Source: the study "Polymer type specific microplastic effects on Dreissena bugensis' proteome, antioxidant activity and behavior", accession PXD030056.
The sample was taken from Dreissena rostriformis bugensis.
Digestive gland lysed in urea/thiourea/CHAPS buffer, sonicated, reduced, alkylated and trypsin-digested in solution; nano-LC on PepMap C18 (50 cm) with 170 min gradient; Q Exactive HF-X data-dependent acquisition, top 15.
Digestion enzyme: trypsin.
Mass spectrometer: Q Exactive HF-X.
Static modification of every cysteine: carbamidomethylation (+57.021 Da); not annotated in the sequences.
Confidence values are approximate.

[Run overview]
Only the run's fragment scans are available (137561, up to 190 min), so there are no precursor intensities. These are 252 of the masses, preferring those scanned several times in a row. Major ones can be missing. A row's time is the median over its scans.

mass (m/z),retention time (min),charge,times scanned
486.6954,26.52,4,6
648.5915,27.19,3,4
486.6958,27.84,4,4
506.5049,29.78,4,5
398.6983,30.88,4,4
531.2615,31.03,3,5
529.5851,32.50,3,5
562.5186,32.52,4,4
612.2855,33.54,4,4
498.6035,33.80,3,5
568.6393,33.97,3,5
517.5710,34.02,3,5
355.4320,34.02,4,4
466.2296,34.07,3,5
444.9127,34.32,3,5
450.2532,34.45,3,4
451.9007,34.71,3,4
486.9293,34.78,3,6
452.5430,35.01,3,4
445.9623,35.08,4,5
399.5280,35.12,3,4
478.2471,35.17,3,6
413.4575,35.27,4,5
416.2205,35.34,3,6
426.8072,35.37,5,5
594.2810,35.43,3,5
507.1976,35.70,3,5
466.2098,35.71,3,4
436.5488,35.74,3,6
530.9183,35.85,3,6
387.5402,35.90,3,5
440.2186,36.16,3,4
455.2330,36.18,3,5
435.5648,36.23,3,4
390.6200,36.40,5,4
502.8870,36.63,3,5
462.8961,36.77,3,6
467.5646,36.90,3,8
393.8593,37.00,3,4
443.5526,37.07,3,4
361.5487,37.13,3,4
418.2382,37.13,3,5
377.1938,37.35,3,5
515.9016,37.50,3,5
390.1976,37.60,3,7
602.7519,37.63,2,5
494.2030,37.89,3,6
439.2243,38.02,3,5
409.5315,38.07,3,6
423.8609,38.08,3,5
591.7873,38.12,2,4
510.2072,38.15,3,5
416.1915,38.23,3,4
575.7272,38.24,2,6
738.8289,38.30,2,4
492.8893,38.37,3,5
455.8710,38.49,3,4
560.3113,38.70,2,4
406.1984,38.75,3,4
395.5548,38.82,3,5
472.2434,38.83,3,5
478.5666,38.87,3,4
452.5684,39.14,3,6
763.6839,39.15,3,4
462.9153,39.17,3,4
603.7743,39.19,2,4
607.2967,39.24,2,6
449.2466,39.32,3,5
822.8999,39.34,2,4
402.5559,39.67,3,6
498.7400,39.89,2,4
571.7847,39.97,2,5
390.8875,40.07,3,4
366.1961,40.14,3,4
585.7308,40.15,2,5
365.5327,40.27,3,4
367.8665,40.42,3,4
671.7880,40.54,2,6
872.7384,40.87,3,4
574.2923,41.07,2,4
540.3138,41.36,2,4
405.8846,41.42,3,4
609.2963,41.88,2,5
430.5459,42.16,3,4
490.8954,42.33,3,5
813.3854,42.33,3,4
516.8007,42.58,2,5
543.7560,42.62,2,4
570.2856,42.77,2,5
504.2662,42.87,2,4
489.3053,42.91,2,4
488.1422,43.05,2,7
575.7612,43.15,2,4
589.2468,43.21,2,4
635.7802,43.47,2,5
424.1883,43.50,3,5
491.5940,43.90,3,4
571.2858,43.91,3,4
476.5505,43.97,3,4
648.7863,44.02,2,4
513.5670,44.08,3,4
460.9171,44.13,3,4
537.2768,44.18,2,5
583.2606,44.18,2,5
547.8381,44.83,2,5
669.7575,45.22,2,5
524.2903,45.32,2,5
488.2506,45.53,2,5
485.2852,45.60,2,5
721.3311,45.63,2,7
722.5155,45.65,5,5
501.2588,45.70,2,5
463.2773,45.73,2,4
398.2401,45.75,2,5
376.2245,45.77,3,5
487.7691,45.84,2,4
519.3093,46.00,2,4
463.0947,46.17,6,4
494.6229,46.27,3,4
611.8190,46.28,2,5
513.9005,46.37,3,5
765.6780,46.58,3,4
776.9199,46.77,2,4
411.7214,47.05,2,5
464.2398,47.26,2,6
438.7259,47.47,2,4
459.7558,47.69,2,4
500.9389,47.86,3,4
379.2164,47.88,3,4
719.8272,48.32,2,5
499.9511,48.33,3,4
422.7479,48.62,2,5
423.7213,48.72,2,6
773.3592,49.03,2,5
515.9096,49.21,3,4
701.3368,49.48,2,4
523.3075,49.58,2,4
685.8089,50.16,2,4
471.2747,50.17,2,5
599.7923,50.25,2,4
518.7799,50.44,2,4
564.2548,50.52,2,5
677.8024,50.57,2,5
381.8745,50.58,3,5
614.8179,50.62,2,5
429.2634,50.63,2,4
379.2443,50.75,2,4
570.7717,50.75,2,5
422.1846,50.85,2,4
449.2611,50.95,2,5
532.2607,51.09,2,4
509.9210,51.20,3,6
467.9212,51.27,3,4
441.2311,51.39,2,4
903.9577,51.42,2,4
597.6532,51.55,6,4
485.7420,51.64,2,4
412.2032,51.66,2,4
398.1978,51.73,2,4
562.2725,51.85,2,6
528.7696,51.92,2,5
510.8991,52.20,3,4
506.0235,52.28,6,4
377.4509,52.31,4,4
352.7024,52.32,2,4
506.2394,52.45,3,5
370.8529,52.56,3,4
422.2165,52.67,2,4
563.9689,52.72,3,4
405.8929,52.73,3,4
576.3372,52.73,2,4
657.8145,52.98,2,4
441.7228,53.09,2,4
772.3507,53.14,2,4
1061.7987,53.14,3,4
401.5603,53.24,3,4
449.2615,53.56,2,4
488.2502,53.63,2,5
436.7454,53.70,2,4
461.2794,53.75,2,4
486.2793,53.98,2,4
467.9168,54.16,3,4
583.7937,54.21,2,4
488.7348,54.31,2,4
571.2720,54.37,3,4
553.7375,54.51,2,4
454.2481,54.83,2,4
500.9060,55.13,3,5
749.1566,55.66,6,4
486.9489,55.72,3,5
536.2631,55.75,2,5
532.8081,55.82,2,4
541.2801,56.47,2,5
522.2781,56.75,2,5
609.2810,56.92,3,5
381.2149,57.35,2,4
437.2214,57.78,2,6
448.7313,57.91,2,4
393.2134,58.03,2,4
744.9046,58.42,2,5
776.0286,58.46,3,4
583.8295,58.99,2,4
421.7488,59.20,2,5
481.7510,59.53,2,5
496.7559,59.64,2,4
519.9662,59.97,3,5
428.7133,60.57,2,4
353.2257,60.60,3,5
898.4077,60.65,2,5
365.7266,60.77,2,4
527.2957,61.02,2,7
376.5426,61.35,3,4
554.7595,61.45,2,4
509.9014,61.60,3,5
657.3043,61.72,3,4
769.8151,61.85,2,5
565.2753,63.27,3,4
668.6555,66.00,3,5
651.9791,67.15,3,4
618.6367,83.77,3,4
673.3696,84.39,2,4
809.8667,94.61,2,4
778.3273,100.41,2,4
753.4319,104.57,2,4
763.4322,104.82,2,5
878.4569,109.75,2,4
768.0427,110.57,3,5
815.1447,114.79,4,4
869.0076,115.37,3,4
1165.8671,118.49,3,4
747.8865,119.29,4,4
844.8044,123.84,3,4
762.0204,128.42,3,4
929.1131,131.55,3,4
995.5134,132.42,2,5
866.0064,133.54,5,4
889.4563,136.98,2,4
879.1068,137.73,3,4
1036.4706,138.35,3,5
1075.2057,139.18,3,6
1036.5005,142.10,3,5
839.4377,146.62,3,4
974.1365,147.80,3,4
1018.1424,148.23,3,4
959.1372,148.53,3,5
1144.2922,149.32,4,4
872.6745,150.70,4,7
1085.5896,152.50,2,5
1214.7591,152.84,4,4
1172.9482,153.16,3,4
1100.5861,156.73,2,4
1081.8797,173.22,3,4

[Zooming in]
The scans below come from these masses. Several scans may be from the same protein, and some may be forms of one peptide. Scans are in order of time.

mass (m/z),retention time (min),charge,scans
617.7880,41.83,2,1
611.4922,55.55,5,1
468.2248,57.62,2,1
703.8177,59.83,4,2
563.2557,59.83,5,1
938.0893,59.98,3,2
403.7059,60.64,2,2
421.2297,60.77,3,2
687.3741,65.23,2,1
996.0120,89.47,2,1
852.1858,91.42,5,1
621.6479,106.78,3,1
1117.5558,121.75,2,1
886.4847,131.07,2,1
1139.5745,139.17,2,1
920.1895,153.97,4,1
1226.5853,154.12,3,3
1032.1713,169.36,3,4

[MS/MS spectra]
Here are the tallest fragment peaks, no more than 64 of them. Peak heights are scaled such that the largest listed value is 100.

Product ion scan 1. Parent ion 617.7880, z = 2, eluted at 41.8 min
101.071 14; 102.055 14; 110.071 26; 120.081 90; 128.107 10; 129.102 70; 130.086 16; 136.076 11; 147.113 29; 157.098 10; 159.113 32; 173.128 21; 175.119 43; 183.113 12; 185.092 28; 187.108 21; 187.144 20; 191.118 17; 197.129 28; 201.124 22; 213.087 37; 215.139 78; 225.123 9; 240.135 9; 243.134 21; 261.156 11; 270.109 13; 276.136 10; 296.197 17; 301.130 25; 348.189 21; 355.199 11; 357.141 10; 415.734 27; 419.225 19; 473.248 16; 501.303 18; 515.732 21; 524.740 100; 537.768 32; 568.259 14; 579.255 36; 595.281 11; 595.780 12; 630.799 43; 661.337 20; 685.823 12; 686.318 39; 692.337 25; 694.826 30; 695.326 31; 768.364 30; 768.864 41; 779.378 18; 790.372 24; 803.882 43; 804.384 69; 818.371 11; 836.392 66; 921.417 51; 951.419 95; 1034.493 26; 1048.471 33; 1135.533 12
Labelled peaks: 147.113 = y1 +K | 261.156 = y3 +GG | 348.189 = y4 +S | 419.225 = y5 +A | 579.255 = y6 +C | 692.337 = y7 +L | 779.378 = y8 +S | 836.392 = y9 +G | 951.419 = y10 +D | 1048.471 = y11 +P | 524.740 = y11++ | 568.259 = y12++ +S | 187.108 = b2 +VS | 129.102 = y1-H2O | 130.086 = y1-NH3 | 515.732 = y11-H2O++ | 159.113 = a2 | 270.109 = internal PDG | 357.141 = internal SPDG
Top hit: VSPDGSLCASGGK
Estimated confidence: 0.99

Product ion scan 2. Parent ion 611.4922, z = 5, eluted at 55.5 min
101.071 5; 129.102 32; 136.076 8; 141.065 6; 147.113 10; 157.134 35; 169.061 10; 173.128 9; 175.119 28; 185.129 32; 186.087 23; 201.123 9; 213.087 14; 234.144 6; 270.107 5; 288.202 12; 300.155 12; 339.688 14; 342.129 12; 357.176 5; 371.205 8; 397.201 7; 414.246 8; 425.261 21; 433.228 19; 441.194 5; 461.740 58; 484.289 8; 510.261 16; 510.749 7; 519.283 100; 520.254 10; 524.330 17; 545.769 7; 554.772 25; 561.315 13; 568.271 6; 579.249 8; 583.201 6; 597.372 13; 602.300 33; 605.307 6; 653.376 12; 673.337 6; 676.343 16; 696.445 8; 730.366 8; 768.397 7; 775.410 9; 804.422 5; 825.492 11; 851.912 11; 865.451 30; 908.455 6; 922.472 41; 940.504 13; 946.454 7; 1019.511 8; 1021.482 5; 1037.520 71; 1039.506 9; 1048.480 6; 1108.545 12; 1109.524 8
Relative to scan 1, the neutral mass is about 1818.86 Da heavier. Recurring here: scan 1's y1, y6 and y11.
Labelled peaks: 147.113 = y1 +K | 579.249 = y6 | 1048.480 = y11 | 1021.482 = y20++ | 357.176 = b10+++ | 673.337 = b12++ +YL | 730.366 = b13++ +N | 1109.524 = b20++ | 129.102 = y1-H2O | 908.455 = b8-NH3 | 136.076 = imm(Y)
Top hit: LKTNHHGHSGYLNCVTVSPDGSLCASGGK
Estimated confidence: 0.90
Probably mixed in: LADGPDEVHLR (2+, m/z 611.31): 175.119 = y1 | 185.129 = b2 | 288.202 = y2 | 300.155 = b3 | 425.261 = y3 | 524.330 = y4 | 653.376 = y5 | 768.397 = y6 | 865.451 = y7 | 922.472 = y8

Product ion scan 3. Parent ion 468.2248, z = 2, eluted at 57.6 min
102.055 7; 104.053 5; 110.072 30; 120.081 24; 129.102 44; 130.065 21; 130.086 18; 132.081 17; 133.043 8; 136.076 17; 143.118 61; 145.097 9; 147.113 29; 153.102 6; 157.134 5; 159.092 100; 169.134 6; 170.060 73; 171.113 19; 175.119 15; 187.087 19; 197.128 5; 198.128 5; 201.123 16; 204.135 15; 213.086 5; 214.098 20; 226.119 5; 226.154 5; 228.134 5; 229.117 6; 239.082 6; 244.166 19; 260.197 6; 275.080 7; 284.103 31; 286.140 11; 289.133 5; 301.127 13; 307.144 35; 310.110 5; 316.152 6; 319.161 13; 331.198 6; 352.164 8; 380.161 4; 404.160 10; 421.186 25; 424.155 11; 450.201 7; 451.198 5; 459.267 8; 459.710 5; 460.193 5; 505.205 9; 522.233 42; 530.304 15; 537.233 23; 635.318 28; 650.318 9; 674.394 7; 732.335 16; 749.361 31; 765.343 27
Labelled peaks: 147.113 = y1 +K | 307.144 = y2 +C | 421.186 = y3 +N | 522.233 = y4 +T | 635.318 = y5 +L | 749.361 = y6 +N | 301.127 = b2 +WN | 129.102 = y1-H2O | 130.086 = y1-NH3 | 289.133 = y2-H2O | 404.160 = y3-NH3 | 505.205 = y4-NH3 | 732.335 = y6-NH3 | 284.103 = b2-NH3 | 459.710 = precursor-NH3++ | 133.043 = imm(C(cam)) | 159.092 = imm(W)
Top hit: WNLTNCK
Estimated confidence: 0.99

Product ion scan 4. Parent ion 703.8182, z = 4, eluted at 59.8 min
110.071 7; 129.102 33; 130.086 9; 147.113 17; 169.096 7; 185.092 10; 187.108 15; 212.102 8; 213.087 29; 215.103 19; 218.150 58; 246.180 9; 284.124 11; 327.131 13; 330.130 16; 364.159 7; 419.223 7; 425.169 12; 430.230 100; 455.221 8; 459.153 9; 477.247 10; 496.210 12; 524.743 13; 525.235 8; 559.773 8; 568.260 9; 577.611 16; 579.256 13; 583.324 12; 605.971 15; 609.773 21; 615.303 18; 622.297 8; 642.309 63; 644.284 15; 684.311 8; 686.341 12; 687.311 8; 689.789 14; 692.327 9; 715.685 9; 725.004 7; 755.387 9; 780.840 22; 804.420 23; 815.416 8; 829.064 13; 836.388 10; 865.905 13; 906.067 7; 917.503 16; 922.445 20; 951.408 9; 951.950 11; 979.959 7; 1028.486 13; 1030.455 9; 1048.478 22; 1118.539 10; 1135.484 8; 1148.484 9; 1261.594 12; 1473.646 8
Compared with scan 2, the neutral mass is about 241.18 Da lighter. Recurring here: scan 2's y1, y6 and y11. Shifted by that mass, divided by the ion's charge: scan 2's b13++ to 609.773 (b11++ here).
Labelled peaks: 147.113 = y1 +K | 419.223 = y5 | 579.256 = y6 +C | 692.327 = y7 +L | 836.388 = y9 +GS | 951.408 = y10 +D | 1048.478 = y11 +P | 524.743 = y11++ | 1135.484 = y12 +S | 568.260 = y12++ | 496.210 = b9++ | 609.773 = b11++ +LN | 689.789 = b12++ +C | 129.102 = y1-H2O | 130.086 = y1-NH3 | 187.108 = y2-NH3 | 1030.455 = y11-H2O | 780.840 = b14-H2O++ | 110.071 = imm(H)
Top hit: TNHHGHSGYLNCVTVSPDGSLCASGGK
Estimated confidence: 0.90

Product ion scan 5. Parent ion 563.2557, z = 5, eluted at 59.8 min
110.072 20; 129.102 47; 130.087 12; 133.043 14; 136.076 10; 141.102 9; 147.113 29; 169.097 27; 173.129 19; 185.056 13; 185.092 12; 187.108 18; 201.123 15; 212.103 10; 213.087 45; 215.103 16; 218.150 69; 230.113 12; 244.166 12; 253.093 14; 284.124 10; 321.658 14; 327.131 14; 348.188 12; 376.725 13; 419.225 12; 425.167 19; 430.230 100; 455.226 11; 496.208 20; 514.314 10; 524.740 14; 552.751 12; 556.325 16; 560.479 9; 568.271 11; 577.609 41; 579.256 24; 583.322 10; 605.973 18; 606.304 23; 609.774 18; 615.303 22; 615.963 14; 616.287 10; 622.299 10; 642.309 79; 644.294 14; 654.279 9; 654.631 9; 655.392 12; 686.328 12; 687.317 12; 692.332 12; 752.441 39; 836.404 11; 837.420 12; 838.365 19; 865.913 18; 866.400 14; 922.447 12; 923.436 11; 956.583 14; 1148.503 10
The same neutral mass as scan 4, at another charge and at about the same time. Shared peaks include scan 4's b9++, b11++, y1, y5, y6, y7 and y11++.
Labelled peaks: 147.113 = y1 +K | 348.188 = y4 +SGG | 419.225 = y5 +A | 579.256 = y6 +C | 692.332 = y7 +L | 524.740 = y11++ | 866.400 = y25+++ | 496.208 = b9++ | 552.751 = b10++ +L | 609.774 = b11++ +N | 129.102 = y1-H2O | 130.087 = y1-NH3 | 187.108 = y2-NH3 | 110.072 = imm(H) | 133.043 = imm(C(cam)) | 136.076 = imm(Y)
Top hit: TNHHGHSGYLNCVTVSPDGSLCASGGK
Estimated confidence: 0.90

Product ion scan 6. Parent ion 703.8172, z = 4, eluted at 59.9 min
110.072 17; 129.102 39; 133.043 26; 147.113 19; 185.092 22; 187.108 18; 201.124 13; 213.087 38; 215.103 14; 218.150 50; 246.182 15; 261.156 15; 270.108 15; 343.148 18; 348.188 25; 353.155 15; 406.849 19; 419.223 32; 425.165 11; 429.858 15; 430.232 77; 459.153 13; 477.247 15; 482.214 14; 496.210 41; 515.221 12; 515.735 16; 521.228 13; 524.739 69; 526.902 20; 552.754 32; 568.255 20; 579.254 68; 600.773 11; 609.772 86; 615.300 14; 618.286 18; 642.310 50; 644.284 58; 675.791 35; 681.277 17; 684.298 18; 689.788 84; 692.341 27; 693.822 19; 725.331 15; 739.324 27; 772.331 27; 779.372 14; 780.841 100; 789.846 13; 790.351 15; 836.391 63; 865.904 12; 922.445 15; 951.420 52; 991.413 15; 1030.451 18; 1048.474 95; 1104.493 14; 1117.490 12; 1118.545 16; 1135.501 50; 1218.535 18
The same neutral mass as scan 5, in a different charge state and at about the same time. The peaks in common include scan 5's b10++, b11++, y1, y4, y5, y6, y7 and y11++.
Labelled peaks: 147.113 = y1 +K | 261.156 = y3 +GG | 348.188 = y4 +S | 419.223 = y5 +A | 579.254 = y6 +C | 692.341 = y7 +L | 779.372 = y8 +S | 836.391 = y9 +G | 951.420 = y10 +D | 1048.474 = y11 +P | 524.739 = y11++ | 1135.501 = y12 +S | 568.255 = y12++ | 353.155 = b3 +TNH | 684.298 = b6 +HGH | 991.413 = b9 +SGY | 496.210 = b9++ | 1104.493 = b10 +L | 552.754 = b10++ | 1218.535 = b11 +N | 609.772 = b11++ | 406.849 = b11+++ | 689.788 = b12++ +C | 739.324 = b13++ +V | 789.846 = b14++ +T | 526.902 = b14+++ | 1117.490 = b21++ | 129.102 = y1-H2O | 187.108 = y2-NH3 | 1030.451 = y11-H2O | 515.735 = y11-H2O++ | 600.773 = b11-H2O++ | 681.277 = b12-NH3++ | 780.841 = b14-H2O++ | 185.092 = internal SP | 201.124 = internal VT | 213.087 = internal PD | 270.108 = internal PDG | 110.072 = imm(H) | 133.043 = imm(C(cam)) | 790.351 = b14++ 13C
Top hit: TNHHGHSGYLNCVTVSPDGSLCASGGK
Estimated confidence: 0.99

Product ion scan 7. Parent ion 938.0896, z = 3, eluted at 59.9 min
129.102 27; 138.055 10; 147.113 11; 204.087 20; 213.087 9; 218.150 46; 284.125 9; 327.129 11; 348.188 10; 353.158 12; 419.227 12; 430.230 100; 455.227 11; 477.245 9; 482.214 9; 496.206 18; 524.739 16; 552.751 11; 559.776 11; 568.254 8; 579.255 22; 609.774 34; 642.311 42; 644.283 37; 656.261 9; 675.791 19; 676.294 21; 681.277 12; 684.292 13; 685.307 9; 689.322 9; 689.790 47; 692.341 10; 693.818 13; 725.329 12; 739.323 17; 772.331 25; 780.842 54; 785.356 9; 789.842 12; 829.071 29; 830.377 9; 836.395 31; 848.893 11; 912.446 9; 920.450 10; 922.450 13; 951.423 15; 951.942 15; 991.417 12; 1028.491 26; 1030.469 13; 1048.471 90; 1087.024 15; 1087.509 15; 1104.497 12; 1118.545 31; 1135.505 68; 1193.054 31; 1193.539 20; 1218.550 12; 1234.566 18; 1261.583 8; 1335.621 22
Same neutral mass as scan 4, at another charge and at about the same time. Recurring here: scan 4's y6, y7, y9, y10, y11, y11++, y12 and y12++.
Labelled peaks: 147.113 = y1 +K | 348.188 = y4 +SGG | 419.227 = y5 +A | 579.255 = y6 +C | 692.341 = y7 +L | 836.395 = y9 +GS | 951.423 = y10 +D | 1048.471 = y11 +P | 524.739 = y11++ | 1135.505 = y12 +S | 568.254 = y12++ | 1234.566 = y13 +V | 1335.621 = y14 +T | 353.158 = b3 +TNH | 684.292 = b6 +HGH | 991.417 = b9 +SGY | 496.206 = b9++ | 1104.497 = b10 +L | 552.751 = b10++ | 1218.550 = b11 +N | 609.774 = b11++ | 689.790 = b12++ +C | 739.323 = b13++ +V | 789.842 = b14++ +T | 129.102 = y1-H2O | 1030.469 = y11-H2O | 681.277 = b12-NH3++ | 780.842 = b14-H2O++ | 830.377 = b15-H2O++ | 213.087 = internal PD
Top hit: TNHHGHSGYLNCVTVSPDGSLCASGGK
Estimated confidence: 0.99

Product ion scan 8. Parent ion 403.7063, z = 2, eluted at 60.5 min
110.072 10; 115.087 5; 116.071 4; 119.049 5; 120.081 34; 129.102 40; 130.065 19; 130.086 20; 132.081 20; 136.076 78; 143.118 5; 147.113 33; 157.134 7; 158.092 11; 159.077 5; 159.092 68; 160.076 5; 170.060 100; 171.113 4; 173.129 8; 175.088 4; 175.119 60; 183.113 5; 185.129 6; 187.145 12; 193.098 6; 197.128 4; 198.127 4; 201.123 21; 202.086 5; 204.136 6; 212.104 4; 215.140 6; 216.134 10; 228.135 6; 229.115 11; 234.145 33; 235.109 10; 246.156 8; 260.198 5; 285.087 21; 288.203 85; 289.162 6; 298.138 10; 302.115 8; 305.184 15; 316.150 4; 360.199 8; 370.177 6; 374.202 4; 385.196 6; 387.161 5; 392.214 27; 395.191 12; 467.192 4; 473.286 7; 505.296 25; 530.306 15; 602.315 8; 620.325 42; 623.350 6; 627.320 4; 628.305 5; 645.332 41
Labelled peaks: 147.113 = y1 +K | 234.145 = y2 +S | 305.184 = y3 +A | 392.214 = y4 +S | 505.296 = y5 +L | 620.325 = y6 +D | 302.115 = b2 +WD | 129.102 = y1-H2O | 130.086 = y1-NH3 | 216.134 = y2-H2O | 374.202 = y4-H2O | 602.315 = y6-H2O | 395.191 = precursor-NH3++ | 298.138 = internal DLS-H2O | 316.150 = internal DLS | 159.092 = imm(W)
Top hit: WDLSASK
Estimated confidence: 0.99

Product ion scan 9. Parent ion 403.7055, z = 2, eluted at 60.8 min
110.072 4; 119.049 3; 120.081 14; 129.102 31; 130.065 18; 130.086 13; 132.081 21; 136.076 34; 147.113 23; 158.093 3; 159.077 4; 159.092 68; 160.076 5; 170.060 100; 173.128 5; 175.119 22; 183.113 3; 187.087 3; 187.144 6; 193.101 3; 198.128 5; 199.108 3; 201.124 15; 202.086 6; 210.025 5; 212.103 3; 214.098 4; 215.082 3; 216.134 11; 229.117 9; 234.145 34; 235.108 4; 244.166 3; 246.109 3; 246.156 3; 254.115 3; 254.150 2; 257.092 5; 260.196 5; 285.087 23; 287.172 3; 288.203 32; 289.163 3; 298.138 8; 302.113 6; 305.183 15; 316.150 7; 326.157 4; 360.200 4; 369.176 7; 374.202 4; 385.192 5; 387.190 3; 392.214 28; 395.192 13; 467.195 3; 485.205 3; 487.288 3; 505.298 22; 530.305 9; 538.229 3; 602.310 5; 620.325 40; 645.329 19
The same precursor as scan 8 and at about the same time. Recurring here: scan 8's b2, y1, y2, y3, y4, y5 and y6.
Labelled peaks: 147.113 = y1 +K | 234.145 = y2 +S | 305.183 = y3 +A | 392.214 = y4 +S | 505.298 = y5 +L | 620.325 = y6 +D | 302.113 = b2 +WD | 129.102 = y1-H2O | 130.086 = y1-NH3 | 216.134 = y2-H2O | 287.172 = y3-H2O | 374.202 = y4-H2O | 487.288 = y5-H2O | 602.310 = y6-H2O | 395.192 = precursor-NH3++ | 246.109 = internal SAS | 298.138 = internal DLS-H2O | 316.150 = internal DLS | 387.190 = internal DLSA | 159.092 = imm(W)
Top hit: WDLSASK
Estimated confidence: 0.99

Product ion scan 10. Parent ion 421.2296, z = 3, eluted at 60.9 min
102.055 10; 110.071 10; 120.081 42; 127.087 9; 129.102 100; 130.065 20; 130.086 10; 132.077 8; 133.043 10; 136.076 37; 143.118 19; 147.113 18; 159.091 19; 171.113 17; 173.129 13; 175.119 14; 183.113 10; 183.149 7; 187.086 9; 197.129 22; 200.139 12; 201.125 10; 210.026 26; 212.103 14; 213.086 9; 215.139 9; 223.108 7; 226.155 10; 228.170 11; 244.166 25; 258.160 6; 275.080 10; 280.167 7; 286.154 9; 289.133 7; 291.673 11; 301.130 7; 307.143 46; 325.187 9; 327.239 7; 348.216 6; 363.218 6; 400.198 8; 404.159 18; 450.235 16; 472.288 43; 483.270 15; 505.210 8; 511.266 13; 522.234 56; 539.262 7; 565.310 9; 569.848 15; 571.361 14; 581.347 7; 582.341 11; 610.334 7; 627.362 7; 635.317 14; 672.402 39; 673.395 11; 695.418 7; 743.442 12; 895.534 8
Relative to scan 3, this peptide measures about 326.23 Da heavier. Recurring here: scan 3's y1, y2, y4 and y5. Shifted by that mass: scan 3's b2 to 627.362 (b5 here).
Labelled peaks: 147.113 = y1 +K | 307.143 = y2 +C | 522.234 = y4 +TN | 635.317 = y5 +L | 228.170 = b2 +VK | 327.239 = b3 +V | 627.362 = b5 +WN | 129.102 = y1-H2O | 130.086 = y1-NH3 | 289.133 = y2-H2O | 404.159 = y3-NH3 | 505.210 = y4-NH3 | 610.334 = b5-NH3 | 400.198 = internal VWN | 133.043 = imm(C(cam)) | 159.091 = imm(W)
Top hit: VKVWNLTNCK
Estimated confidence: 0.99

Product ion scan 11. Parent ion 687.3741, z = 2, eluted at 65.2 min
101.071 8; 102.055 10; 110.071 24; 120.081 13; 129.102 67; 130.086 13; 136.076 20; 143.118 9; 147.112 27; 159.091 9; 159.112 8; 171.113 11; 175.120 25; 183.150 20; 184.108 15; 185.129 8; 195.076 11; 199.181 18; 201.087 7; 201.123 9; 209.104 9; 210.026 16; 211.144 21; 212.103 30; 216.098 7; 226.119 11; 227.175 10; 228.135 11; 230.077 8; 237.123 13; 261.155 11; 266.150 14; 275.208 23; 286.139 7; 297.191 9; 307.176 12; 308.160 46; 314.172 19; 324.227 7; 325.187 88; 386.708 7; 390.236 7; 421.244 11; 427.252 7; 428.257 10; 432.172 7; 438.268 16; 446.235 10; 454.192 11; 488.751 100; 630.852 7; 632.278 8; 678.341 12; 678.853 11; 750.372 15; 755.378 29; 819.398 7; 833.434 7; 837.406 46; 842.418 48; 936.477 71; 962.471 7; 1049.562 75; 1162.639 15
Labelled peaks: 147.112 = y1 +K | 275.208 = y2 +K | 390.236 = y3 +D | 750.372 = y6 +SSW | 837.406 = y7 +S | 936.477 = y8 +V | 1049.562 = y9 +I | 1162.639 = y10 +I | 212.103 = b2 +NP | 325.187 = b3 +I | 438.268 = b4 +I | 129.102 = y1-H2O | 130.086 = y1-NH3 | 819.398 = y7-H2O | 195.076 = b2-NH3 | 307.176 = b3-H2O | 308.160 = b3-NH3 | 421.244 = b4-NH3 | 184.108 = a2 | 297.191 = a3 | 678.853 = precursor-NH3++ | 183.150 = internal PI-CO | 199.181 = internal II-CO | 211.144 = internal PI | 227.175 = internal II | 324.227 = internal PII | 159.091 = imm(W)
Top hit: NPIIVSSSWDKK
Estimated confidence: 0.99

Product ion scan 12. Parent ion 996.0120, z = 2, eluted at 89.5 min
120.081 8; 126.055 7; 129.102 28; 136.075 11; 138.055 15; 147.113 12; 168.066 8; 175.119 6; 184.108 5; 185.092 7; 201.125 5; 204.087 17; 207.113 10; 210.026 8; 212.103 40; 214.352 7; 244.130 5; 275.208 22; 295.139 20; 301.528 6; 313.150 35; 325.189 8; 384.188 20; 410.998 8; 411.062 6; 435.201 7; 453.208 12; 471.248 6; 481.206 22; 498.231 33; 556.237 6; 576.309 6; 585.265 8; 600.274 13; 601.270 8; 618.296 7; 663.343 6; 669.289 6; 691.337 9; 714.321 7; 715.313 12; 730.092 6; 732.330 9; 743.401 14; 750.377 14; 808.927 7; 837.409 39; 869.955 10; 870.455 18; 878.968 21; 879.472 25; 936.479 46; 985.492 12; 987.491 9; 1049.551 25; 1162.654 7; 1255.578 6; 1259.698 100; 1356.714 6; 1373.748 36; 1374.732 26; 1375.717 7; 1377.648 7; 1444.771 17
Relative to scan 11, this peptide measures about 617.28 Da heavier. Recurring here: scan 11's y1, y2, y6, y7, y8, y9 and y10.
Labelled peaks: 147.113 = y1 +K | 275.208 = y2 +K | 576.309 = y4 +WD | 663.343 = y5 +S | 750.377 = y6 +S | 837.409 = y7 +S | 936.479 = y8 +V | 1049.551 = y9 +I | 1162.654 = y10 +I | 1259.698 = y11 +P | 1373.748 = y12 +N | 1444.771 = y13 +A | 878.968 = y16++ +PNT | 618.296 = b6 | 732.330 = b7 +N | 129.102 = y1-H2O | 1356.714 = y12-NH3 | 869.955 = y16-H2O++ | 870.455 = y16-NH3++ | 600.274 = b6-H2O | 601.270 = b6-NH3 | 714.321 = b7-H2O | 715.313 = b7-NH3 | 207.113 = a2 | 987.491 = precursor-NH3++ | 184.108 = internal PN-CO | 185.092 = internal SP | 212.103 = internal PN | 244.130 = internal DK | 295.139 = internal PNT-H2O | 313.150 = internal PNT | 325.189 = internal NPI | 384.188 = internal PNTA | 498.231 = internal PNTAN | 120.081 = imm(F) | 879.472 = y16++ 13C
Top hit: FSPNTANPIIVSSSWDKK
Estimated confidence: 0.99

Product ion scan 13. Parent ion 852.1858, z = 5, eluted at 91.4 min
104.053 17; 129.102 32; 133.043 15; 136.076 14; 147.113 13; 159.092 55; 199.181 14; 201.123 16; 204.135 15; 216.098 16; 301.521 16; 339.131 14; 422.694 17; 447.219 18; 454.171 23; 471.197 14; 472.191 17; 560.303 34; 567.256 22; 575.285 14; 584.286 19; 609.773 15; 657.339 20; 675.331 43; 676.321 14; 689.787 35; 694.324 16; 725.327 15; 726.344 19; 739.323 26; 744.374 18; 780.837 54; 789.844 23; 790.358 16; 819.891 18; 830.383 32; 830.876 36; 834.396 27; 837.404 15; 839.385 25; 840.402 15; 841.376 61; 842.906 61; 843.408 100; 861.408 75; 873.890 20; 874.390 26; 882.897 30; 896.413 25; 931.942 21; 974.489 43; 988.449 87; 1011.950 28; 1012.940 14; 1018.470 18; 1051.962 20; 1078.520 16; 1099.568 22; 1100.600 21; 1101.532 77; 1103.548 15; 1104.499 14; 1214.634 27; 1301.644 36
Labelled peaks: 147.113 = y1 +K | 204.135 = y2 +G | 447.219 = y4 +NE | 560.303 = y5 +L | 675.331 = y6 +D | 861.408 = y7 +W | 974.489 = y8 +L | 896.413 = y17++ | 931.942 = y18++ +A | 1011.950 = y19++ +C | 216.098 = b2 +TN | 1104.499 = b10 | 609.773 = b11++ +N | 689.787 = b12++ +C | 739.323 = b13++ +V | 789.844 = b14++ +T | 839.385 = b15++ +V | 882.897 = b16++ +S | 129.102 = y1-H2O | 843.408 = y7-H2O | 422.694 = y7-NH3++ | 780.837 = b14-H2O++ | 830.383 = b15-H2O++ | 830.876 = b15-NH3++ | 873.890 = b16-H2O++ | 874.390 = b16-NH3++ | 1051.962 = b20-H2O++ | 201.123 = internal VT | 104.053 = imm(M) | 133.043 = imm(C(cam)) | 136.076 = imm(Y) | 159.092 = imm(W)
Top hit: TNHHGHSGYLNCVTVSPDGSLCASGGKDGNAMLWDLNEGK picked at isotope +1
Estimated confidence: 0.90

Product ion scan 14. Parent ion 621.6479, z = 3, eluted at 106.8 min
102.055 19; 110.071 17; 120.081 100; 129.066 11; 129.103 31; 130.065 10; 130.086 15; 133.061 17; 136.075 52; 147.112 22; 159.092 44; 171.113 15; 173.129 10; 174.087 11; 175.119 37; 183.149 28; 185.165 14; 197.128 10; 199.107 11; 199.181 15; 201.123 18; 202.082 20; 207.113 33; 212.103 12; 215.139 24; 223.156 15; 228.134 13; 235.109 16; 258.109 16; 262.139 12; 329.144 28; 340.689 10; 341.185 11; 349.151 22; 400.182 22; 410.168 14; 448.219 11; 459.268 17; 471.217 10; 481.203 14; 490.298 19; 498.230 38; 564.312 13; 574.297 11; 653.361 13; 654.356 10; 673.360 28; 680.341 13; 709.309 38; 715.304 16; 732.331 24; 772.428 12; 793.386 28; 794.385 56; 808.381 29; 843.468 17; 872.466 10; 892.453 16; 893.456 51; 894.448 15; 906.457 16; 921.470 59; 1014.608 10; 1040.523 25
Relative to scan 12, this peptide measures about 128.09 Da lighter. The peaks in common include that scan's b7 and y1. Moved by the same mass: that scan's y4 to 448.219 (y3 here), y7 to 709.309 (y6 here), y8 to 808.381 (y7 here), y9 to 921.470 (y8 here).
Labelled peaks: 147.112 = y1 +K | 262.139 = y2 +D | 448.219 = y3 +W | 709.309 = y6 +SSS | 808.381 = y7 +V | 921.470 = y8 +I | 235.109 = b2 +FS | 732.331 = b7 | 129.103 = y1-H2O | 130.086 = y1-NH3 | 715.304 = b7-NH3 | 207.113 = a2 | 400.182 = internal SPNT | 498.230 = internal PNTAN | 120.081 = imm(F) | 159.092 = imm(W)
Top hit: FSPNTANPIIVSSSWDK
Estimated confidence: 0.99

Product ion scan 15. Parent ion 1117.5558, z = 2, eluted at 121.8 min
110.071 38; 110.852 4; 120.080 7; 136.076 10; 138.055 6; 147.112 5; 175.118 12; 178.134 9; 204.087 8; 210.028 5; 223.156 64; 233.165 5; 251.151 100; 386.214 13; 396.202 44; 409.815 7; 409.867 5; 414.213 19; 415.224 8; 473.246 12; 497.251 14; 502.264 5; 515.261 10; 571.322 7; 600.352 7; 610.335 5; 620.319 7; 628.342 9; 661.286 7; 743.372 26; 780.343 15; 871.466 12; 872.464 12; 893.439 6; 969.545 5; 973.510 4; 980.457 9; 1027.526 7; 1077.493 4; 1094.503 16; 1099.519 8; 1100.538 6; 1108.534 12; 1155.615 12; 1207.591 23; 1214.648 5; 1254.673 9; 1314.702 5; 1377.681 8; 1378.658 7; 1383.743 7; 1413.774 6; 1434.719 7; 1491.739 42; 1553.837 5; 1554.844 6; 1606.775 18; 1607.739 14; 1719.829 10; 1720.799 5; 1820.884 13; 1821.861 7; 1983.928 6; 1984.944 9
Labelled peaks: 175.118 = y1 +R | 386.214 = y3 +PN | 473.246 = y4 +S | 620.319 = y5 +F | 780.343 = y6 +C | 893.439 = y7 +L | 980.457 = y8 +S | 1094.503 = y9 +N | 1207.591 = y10 +I | 1377.681 = y12 +GI | 1434.719 = y13 +G | 1491.739 = y14 +G | 1606.775 = y15 +D | 1719.829 = y16 +L | 1820.884 = y17 +T | 1983.928 = y18 +Y | 251.151 = b2 +HL | 414.213 = b3 +Y | 515.261 = b4 +T | 628.342 = b5 +L | 743.372 = b6 +D | 1027.526 = b10 | 1254.673 = b12 +IN | 1077.493 = y9-NH3 | 396.202 = b3-H2O | 497.251 = b4-H2O | 610.335 = b5-H2O | 223.156 = a2 | 600.352 = a5 | 1108.534 = precursor-H2O++ | 110.071 = imm(H) | 120.080 = imm(F) | 136.076 = imm(Y) | 1984.944 = y18 13C
Top hit: HLYTLDGGGIINSLCFSPNR
Estimated confidence: 0.99

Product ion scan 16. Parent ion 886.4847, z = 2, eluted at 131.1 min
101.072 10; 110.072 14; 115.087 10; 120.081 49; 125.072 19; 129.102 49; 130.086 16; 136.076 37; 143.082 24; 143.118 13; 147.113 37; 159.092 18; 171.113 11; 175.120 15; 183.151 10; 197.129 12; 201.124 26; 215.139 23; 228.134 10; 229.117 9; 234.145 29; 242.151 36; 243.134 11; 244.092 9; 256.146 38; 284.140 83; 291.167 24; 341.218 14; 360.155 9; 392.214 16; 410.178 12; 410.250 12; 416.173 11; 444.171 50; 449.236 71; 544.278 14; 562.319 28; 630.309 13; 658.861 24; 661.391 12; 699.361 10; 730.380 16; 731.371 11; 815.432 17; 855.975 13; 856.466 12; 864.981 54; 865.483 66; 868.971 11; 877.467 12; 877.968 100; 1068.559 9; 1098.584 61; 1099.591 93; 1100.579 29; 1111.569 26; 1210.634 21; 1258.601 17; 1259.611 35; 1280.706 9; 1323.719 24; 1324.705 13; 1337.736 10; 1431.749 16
Labelled peaks: 147.113 = y1 +K | 234.145 = y2 +S | 291.167 = y3 +G | 392.214 = y4 +T | 449.236 = y5 +G | 562.319 = y6 +I | 661.391 = y7 +V | 658.861 = y12++ | 1431.749 = y13 +D | 815.432 = y15++ +VV | 143.082 = b1 +(carb)-V | 242.151 = b2 +V | 341.218 = b3 +V | 1111.569 = b9 | 1210.634 = b10 +V | 1323.719 = b11 +I | 129.102 = y1-H2O | 130.086 = y1-NH3 | 115.087 = a1 | 877.467 = precursor-H2O++ | 877.968 = precursor-NH3++ | 101.072 = imm(Q)
Top hit: (carb)-VVVDELRQEVIGTGSK
Estimated confidence: 0.85
Alternative assignments: none of these (0.15)

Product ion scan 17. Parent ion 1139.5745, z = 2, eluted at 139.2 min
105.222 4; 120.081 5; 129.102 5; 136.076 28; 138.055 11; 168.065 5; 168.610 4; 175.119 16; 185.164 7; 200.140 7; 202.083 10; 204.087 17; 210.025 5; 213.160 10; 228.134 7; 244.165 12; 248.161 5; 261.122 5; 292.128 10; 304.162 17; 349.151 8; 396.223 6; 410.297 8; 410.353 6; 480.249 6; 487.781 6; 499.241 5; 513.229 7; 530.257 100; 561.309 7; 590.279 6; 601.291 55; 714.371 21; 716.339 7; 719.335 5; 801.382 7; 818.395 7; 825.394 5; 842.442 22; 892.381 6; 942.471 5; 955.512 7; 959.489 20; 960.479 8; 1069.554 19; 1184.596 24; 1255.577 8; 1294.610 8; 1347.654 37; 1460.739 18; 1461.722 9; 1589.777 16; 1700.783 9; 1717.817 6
Labelled peaks: -
Top hit: unidentified

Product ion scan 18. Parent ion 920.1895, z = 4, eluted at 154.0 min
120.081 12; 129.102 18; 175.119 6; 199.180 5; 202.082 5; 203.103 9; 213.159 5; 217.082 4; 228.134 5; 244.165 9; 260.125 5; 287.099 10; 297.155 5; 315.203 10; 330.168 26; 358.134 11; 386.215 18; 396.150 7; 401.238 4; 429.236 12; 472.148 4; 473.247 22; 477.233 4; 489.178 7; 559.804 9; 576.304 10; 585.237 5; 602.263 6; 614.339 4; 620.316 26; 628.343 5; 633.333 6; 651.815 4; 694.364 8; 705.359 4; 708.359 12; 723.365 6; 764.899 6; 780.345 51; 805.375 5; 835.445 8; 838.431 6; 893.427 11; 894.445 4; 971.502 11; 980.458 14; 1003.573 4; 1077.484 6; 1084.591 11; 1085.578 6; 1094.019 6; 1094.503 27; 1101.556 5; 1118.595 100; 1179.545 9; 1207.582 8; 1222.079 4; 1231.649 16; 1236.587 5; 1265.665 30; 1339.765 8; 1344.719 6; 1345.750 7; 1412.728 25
Against scan 15, this peptide measures about 1443.63 Da heavier. Shared peaks include that scan's y3, y4, y5, y6, y7, y8, y9 and y10.
Labelled peaks: 175.119 = y1 +R | 386.215 = y3 +PN | 473.247 = y4 +S | 620.316 = y5 +F | 780.345 = y6 +C | 893.427 = y7 +L | 980.458 = y8 +S | 1094.503 = y9 +N | 1207.582 = y10 +I | 287.099 = b3 +DGN | 358.134 = b4 +A | 489.178 = b5 +M | 602.263 = b6 +L | 1094.019 = b19++ | 1179.545 = b22++ +GGG | 1077.484 = y9-NH3 | 472.148 = b5-NH3 | 585.237 = b6-NH3 | 228.134 = internal GGI | 120.081 = imm(F)
Top hit: DGNAMLWDLNEGKHLYTLDGGGIINSLCFSPNR
Estimated confidence: 0.90
Probably mixed in: TDLVFFPVSGFTGANLR (2+, m/z 920.99): 217.082 = b2 | 330.168 = b3 | 429.236 = b4 | 576.304 = b5 | 835.445 = y8 | 1118.595 = y11 | 1265.665 = y12 | 1412.728 = y13

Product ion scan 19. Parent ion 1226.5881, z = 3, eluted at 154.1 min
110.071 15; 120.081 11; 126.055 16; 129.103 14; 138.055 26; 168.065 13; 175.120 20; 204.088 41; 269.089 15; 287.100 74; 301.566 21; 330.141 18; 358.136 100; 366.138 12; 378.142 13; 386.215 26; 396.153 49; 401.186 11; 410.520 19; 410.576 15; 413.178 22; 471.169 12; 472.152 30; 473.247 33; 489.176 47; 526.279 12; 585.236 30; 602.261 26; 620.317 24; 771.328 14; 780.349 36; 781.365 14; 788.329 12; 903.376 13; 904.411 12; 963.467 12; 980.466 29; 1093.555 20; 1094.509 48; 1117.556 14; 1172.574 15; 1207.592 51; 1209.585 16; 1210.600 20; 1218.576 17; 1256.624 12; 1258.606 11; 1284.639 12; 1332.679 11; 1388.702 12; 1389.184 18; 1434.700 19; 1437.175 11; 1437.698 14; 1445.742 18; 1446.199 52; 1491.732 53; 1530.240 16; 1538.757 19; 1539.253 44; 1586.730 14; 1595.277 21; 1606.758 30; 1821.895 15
Same neutral mass as scan 18, in a different charge state and at about the same time. Shared peaks include scan 18's y1, y3, y4, y5, y6, y8, y9 and y10.
Labelled peaks: 175.120 = y1 +R | 386.215 = y3 +PN | 473.247 = y4 +S | 620.317 = y5 +F | 780.349 = y6 +C | 980.466 = y8 +SL | 1094.509 = y9 +N | 1207.592 = y10 +I | 1434.700 = y13 +GGI | 1491.732 = y14 +G | 1606.758 = y15 +D | 1117.556 = y20++ | 1538.757 = y27++ | 1595.277 = y28++ +L | 287.100 = b3 +DGN | 358.136 = b4 +A | 489.176 = b5 +M | 602.261 = b6 +L | 788.329 = b7 +W | 903.376 = b8 +D | 1530.240 = y27-NH3++ | 269.089 = b3-H2O | 471.169 = b5-H2O | 472.152 = b5-NH3 | 585.236 = b6-NH3 | 330.141 = a4 | 110.071 = imm(H) | 120.081 = imm(F) | 1539.253 = y27++ 13C
Top hit: DGNAMLWDLNEGKHLYTLDGGGIINSLCFSPNR
Estimated confidence: 0.99

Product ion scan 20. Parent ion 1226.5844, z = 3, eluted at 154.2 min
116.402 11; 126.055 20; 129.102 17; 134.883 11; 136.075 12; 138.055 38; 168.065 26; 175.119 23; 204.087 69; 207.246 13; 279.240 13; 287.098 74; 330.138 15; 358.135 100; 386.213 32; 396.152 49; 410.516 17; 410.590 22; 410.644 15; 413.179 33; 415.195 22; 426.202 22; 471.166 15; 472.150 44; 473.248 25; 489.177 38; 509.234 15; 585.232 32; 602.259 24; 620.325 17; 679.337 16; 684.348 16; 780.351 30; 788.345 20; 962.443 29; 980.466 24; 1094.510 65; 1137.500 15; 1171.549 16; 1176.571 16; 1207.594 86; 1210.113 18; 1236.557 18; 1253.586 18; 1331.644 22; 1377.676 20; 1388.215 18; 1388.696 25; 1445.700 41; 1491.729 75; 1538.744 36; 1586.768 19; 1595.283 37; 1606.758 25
Same neutral mass as scan 18, in a different charge state and at about the same time. Recurring here: that scan's y1, y3, y4, y5, y6, y8, y9 and y10.
Labelled peaks: 175.119 = y1 +R | 386.213 = y3 +PN | 473.248 = y4 +S | 620.325 = y5 +F | 780.351 = y6 +C | 980.466 = y8 +SL | 1094.510 = y9 +N | 1207.594 = y10 +I | 1377.676 = y12 +GI | 1491.729 = y14 +GG | 1606.758 = y15 +D | 1210.113 = y22++ | 1331.644 = y24++ +NE | 1388.215 = y25++ +L | 1445.700 = y26++ +D | 1538.744 = y27++ +W | 1595.283 = y28++ +L | 287.098 = b3 +DGN | 358.135 = b4 +A | 489.177 = b5 +M | 602.259 = b6 +L | 788.345 = b7 +W | 962.443 = y8-H2O | 1586.768 = y28-NH3++ | 471.166 = b5-H2O | 472.150 = b5-NH3 | 585.232 = b6-NH3 | 330.138 = a4 | 415.195 = internal LWD | 136.075 = imm(Y)
Top hit: DGNAMLWDLNEGKHLYTLDGGGIINSLCFSPNR
Estimated confidence: 0.99

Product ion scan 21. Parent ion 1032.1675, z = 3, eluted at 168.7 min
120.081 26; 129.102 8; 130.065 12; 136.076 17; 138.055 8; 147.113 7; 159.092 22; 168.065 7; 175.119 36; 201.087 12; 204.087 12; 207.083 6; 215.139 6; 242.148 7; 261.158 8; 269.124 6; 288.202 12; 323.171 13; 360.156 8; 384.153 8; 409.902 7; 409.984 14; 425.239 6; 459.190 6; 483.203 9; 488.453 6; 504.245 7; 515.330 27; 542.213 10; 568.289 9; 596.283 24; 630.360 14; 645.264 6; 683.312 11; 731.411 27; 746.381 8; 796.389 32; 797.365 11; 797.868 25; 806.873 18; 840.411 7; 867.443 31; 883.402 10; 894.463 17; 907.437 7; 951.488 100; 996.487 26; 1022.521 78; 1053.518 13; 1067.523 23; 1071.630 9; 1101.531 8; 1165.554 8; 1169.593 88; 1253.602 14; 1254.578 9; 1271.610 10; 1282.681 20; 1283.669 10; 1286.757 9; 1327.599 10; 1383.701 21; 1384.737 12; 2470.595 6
Labelled peaks: 175.119 = y1 +R | 288.202 = y2 +I | 515.330 = y4 +NL | 630.360 = y5 +D | 731.411 = y6 +T | 894.463 = y7 +Y | 951.488 = y8 +G | 1022.521 = y9 +A | 1169.593 = y10 +F | 1282.681 = y11 +L | 201.087 = b2 +AE | 883.402 = b8 | 996.487 = b9 +L | 1067.523 = b10 +A | 1253.602 = b11 +W | 215.139 = internal TL | 261.158 = internal LF | 323.171 = internal PPQ | 483.203 = internal PPQC | 596.283 = internal PPQCI | 120.081 = imm(F) | 136.076 = imm(Y) | 159.092 = imm(W)
Top hit: AEPPQCISLAWSADGQTLFAGYTDNLIR
Estimated confidence: 0.99

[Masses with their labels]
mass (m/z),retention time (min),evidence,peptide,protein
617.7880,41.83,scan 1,VSPDGSLCASGGK,Small ribosomal subunit protein RACK1 (A0A9D4LPD0)
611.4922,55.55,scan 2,LKTNHHGHSGYLNCVTVSPDGSLCASGGK,Small ribosomal subunit protein RACK1 (A0A9D4LPD0)
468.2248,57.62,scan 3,WNLTNCK,Small ribosomal subunit protein RACK1 (A0A9D4LPD0)
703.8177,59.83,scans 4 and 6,TNHHGHSGYLNCVTVSPDGSLCASGGK,Small ribosomal subunit protein RACK1 (A0A9D4LPD0)
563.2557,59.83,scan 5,TNHHGHSGYLNCVTVSPDGSLCASGGK,Small ribosomal subunit protein RACK1 (A0A9D4LPD0)
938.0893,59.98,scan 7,TNHHGHSGYLNCVTVSPDGSLCASGGK,Small ribosomal subunit protein RACK1 (A0A9D4LPD0)
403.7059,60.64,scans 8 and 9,WDLSASK,Small ribosomal subunit protein RACK1 (A0A9D4LPD0)
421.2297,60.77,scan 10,VKVWNLTNCK,Small ribosomal subunit protein RACK1 (A0A9D4LPD0)
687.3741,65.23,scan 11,NPIIVSSSWDKK,Small ribosomal subunit protein RACK1 (A0A9D4LPD0)
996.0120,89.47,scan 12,FSPNTANPIIVSSSWDKK,Small ribosomal subunit protein RACK1 (A0A9D4LPD0)
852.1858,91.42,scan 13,TNHHGHSGYLNCVTVSPDGSLCASGGKDGNAMLWDLNEGK picked at isotope +1,Small ribosomal subunit protein RACK1 (A0A9D4LPD0)
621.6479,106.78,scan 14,FSPNTANPIIVSSSWDK,Small ribosomal subunit protein RACK1 (A0A9D4LPD0)
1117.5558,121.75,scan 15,HLYTLDGGGIINSLCFSPNR,Small ribosomal subunit protein RACK1 (A0A9D4LPD0)
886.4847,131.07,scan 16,(carb)-VVVDELRQEVIGTGSK,Small ribosomal subunit protein RACK1 (A0A9D4LPD0)
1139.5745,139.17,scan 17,unknown,-
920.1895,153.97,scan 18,DGNAMLWDLNEGKHLYTLDGGGIINSLCFSPNR,Small ribosomal subunit protein RACK1 (A0A9D4LPD0)
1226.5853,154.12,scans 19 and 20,DGNAMLWDLNEGKHLYTLDGGGIINSLCFSPNR,Small ribosomal subunit protein RACK1 (A0A9D4LPD0)
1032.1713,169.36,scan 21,AEPPQCISLAWSADGQTLFAGYTDNLIR,Small ribosomal subunit protein RACK1 (A0A9D4LPD0)

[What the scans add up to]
- Scans 1, 2, 3, 4, 5, 6, 7, 8, 9, 10, 11, 12, 13, 14, 15, 16, 18, 19, 20 and 21: 14 peptides of Small ribosomal subunit protein RACK1 (DPMN_025472, A0A9D4LPD0, Dreissena polymorpha). These scans cover residues 86-92, 152-241 and 261-304 of its 314 residues.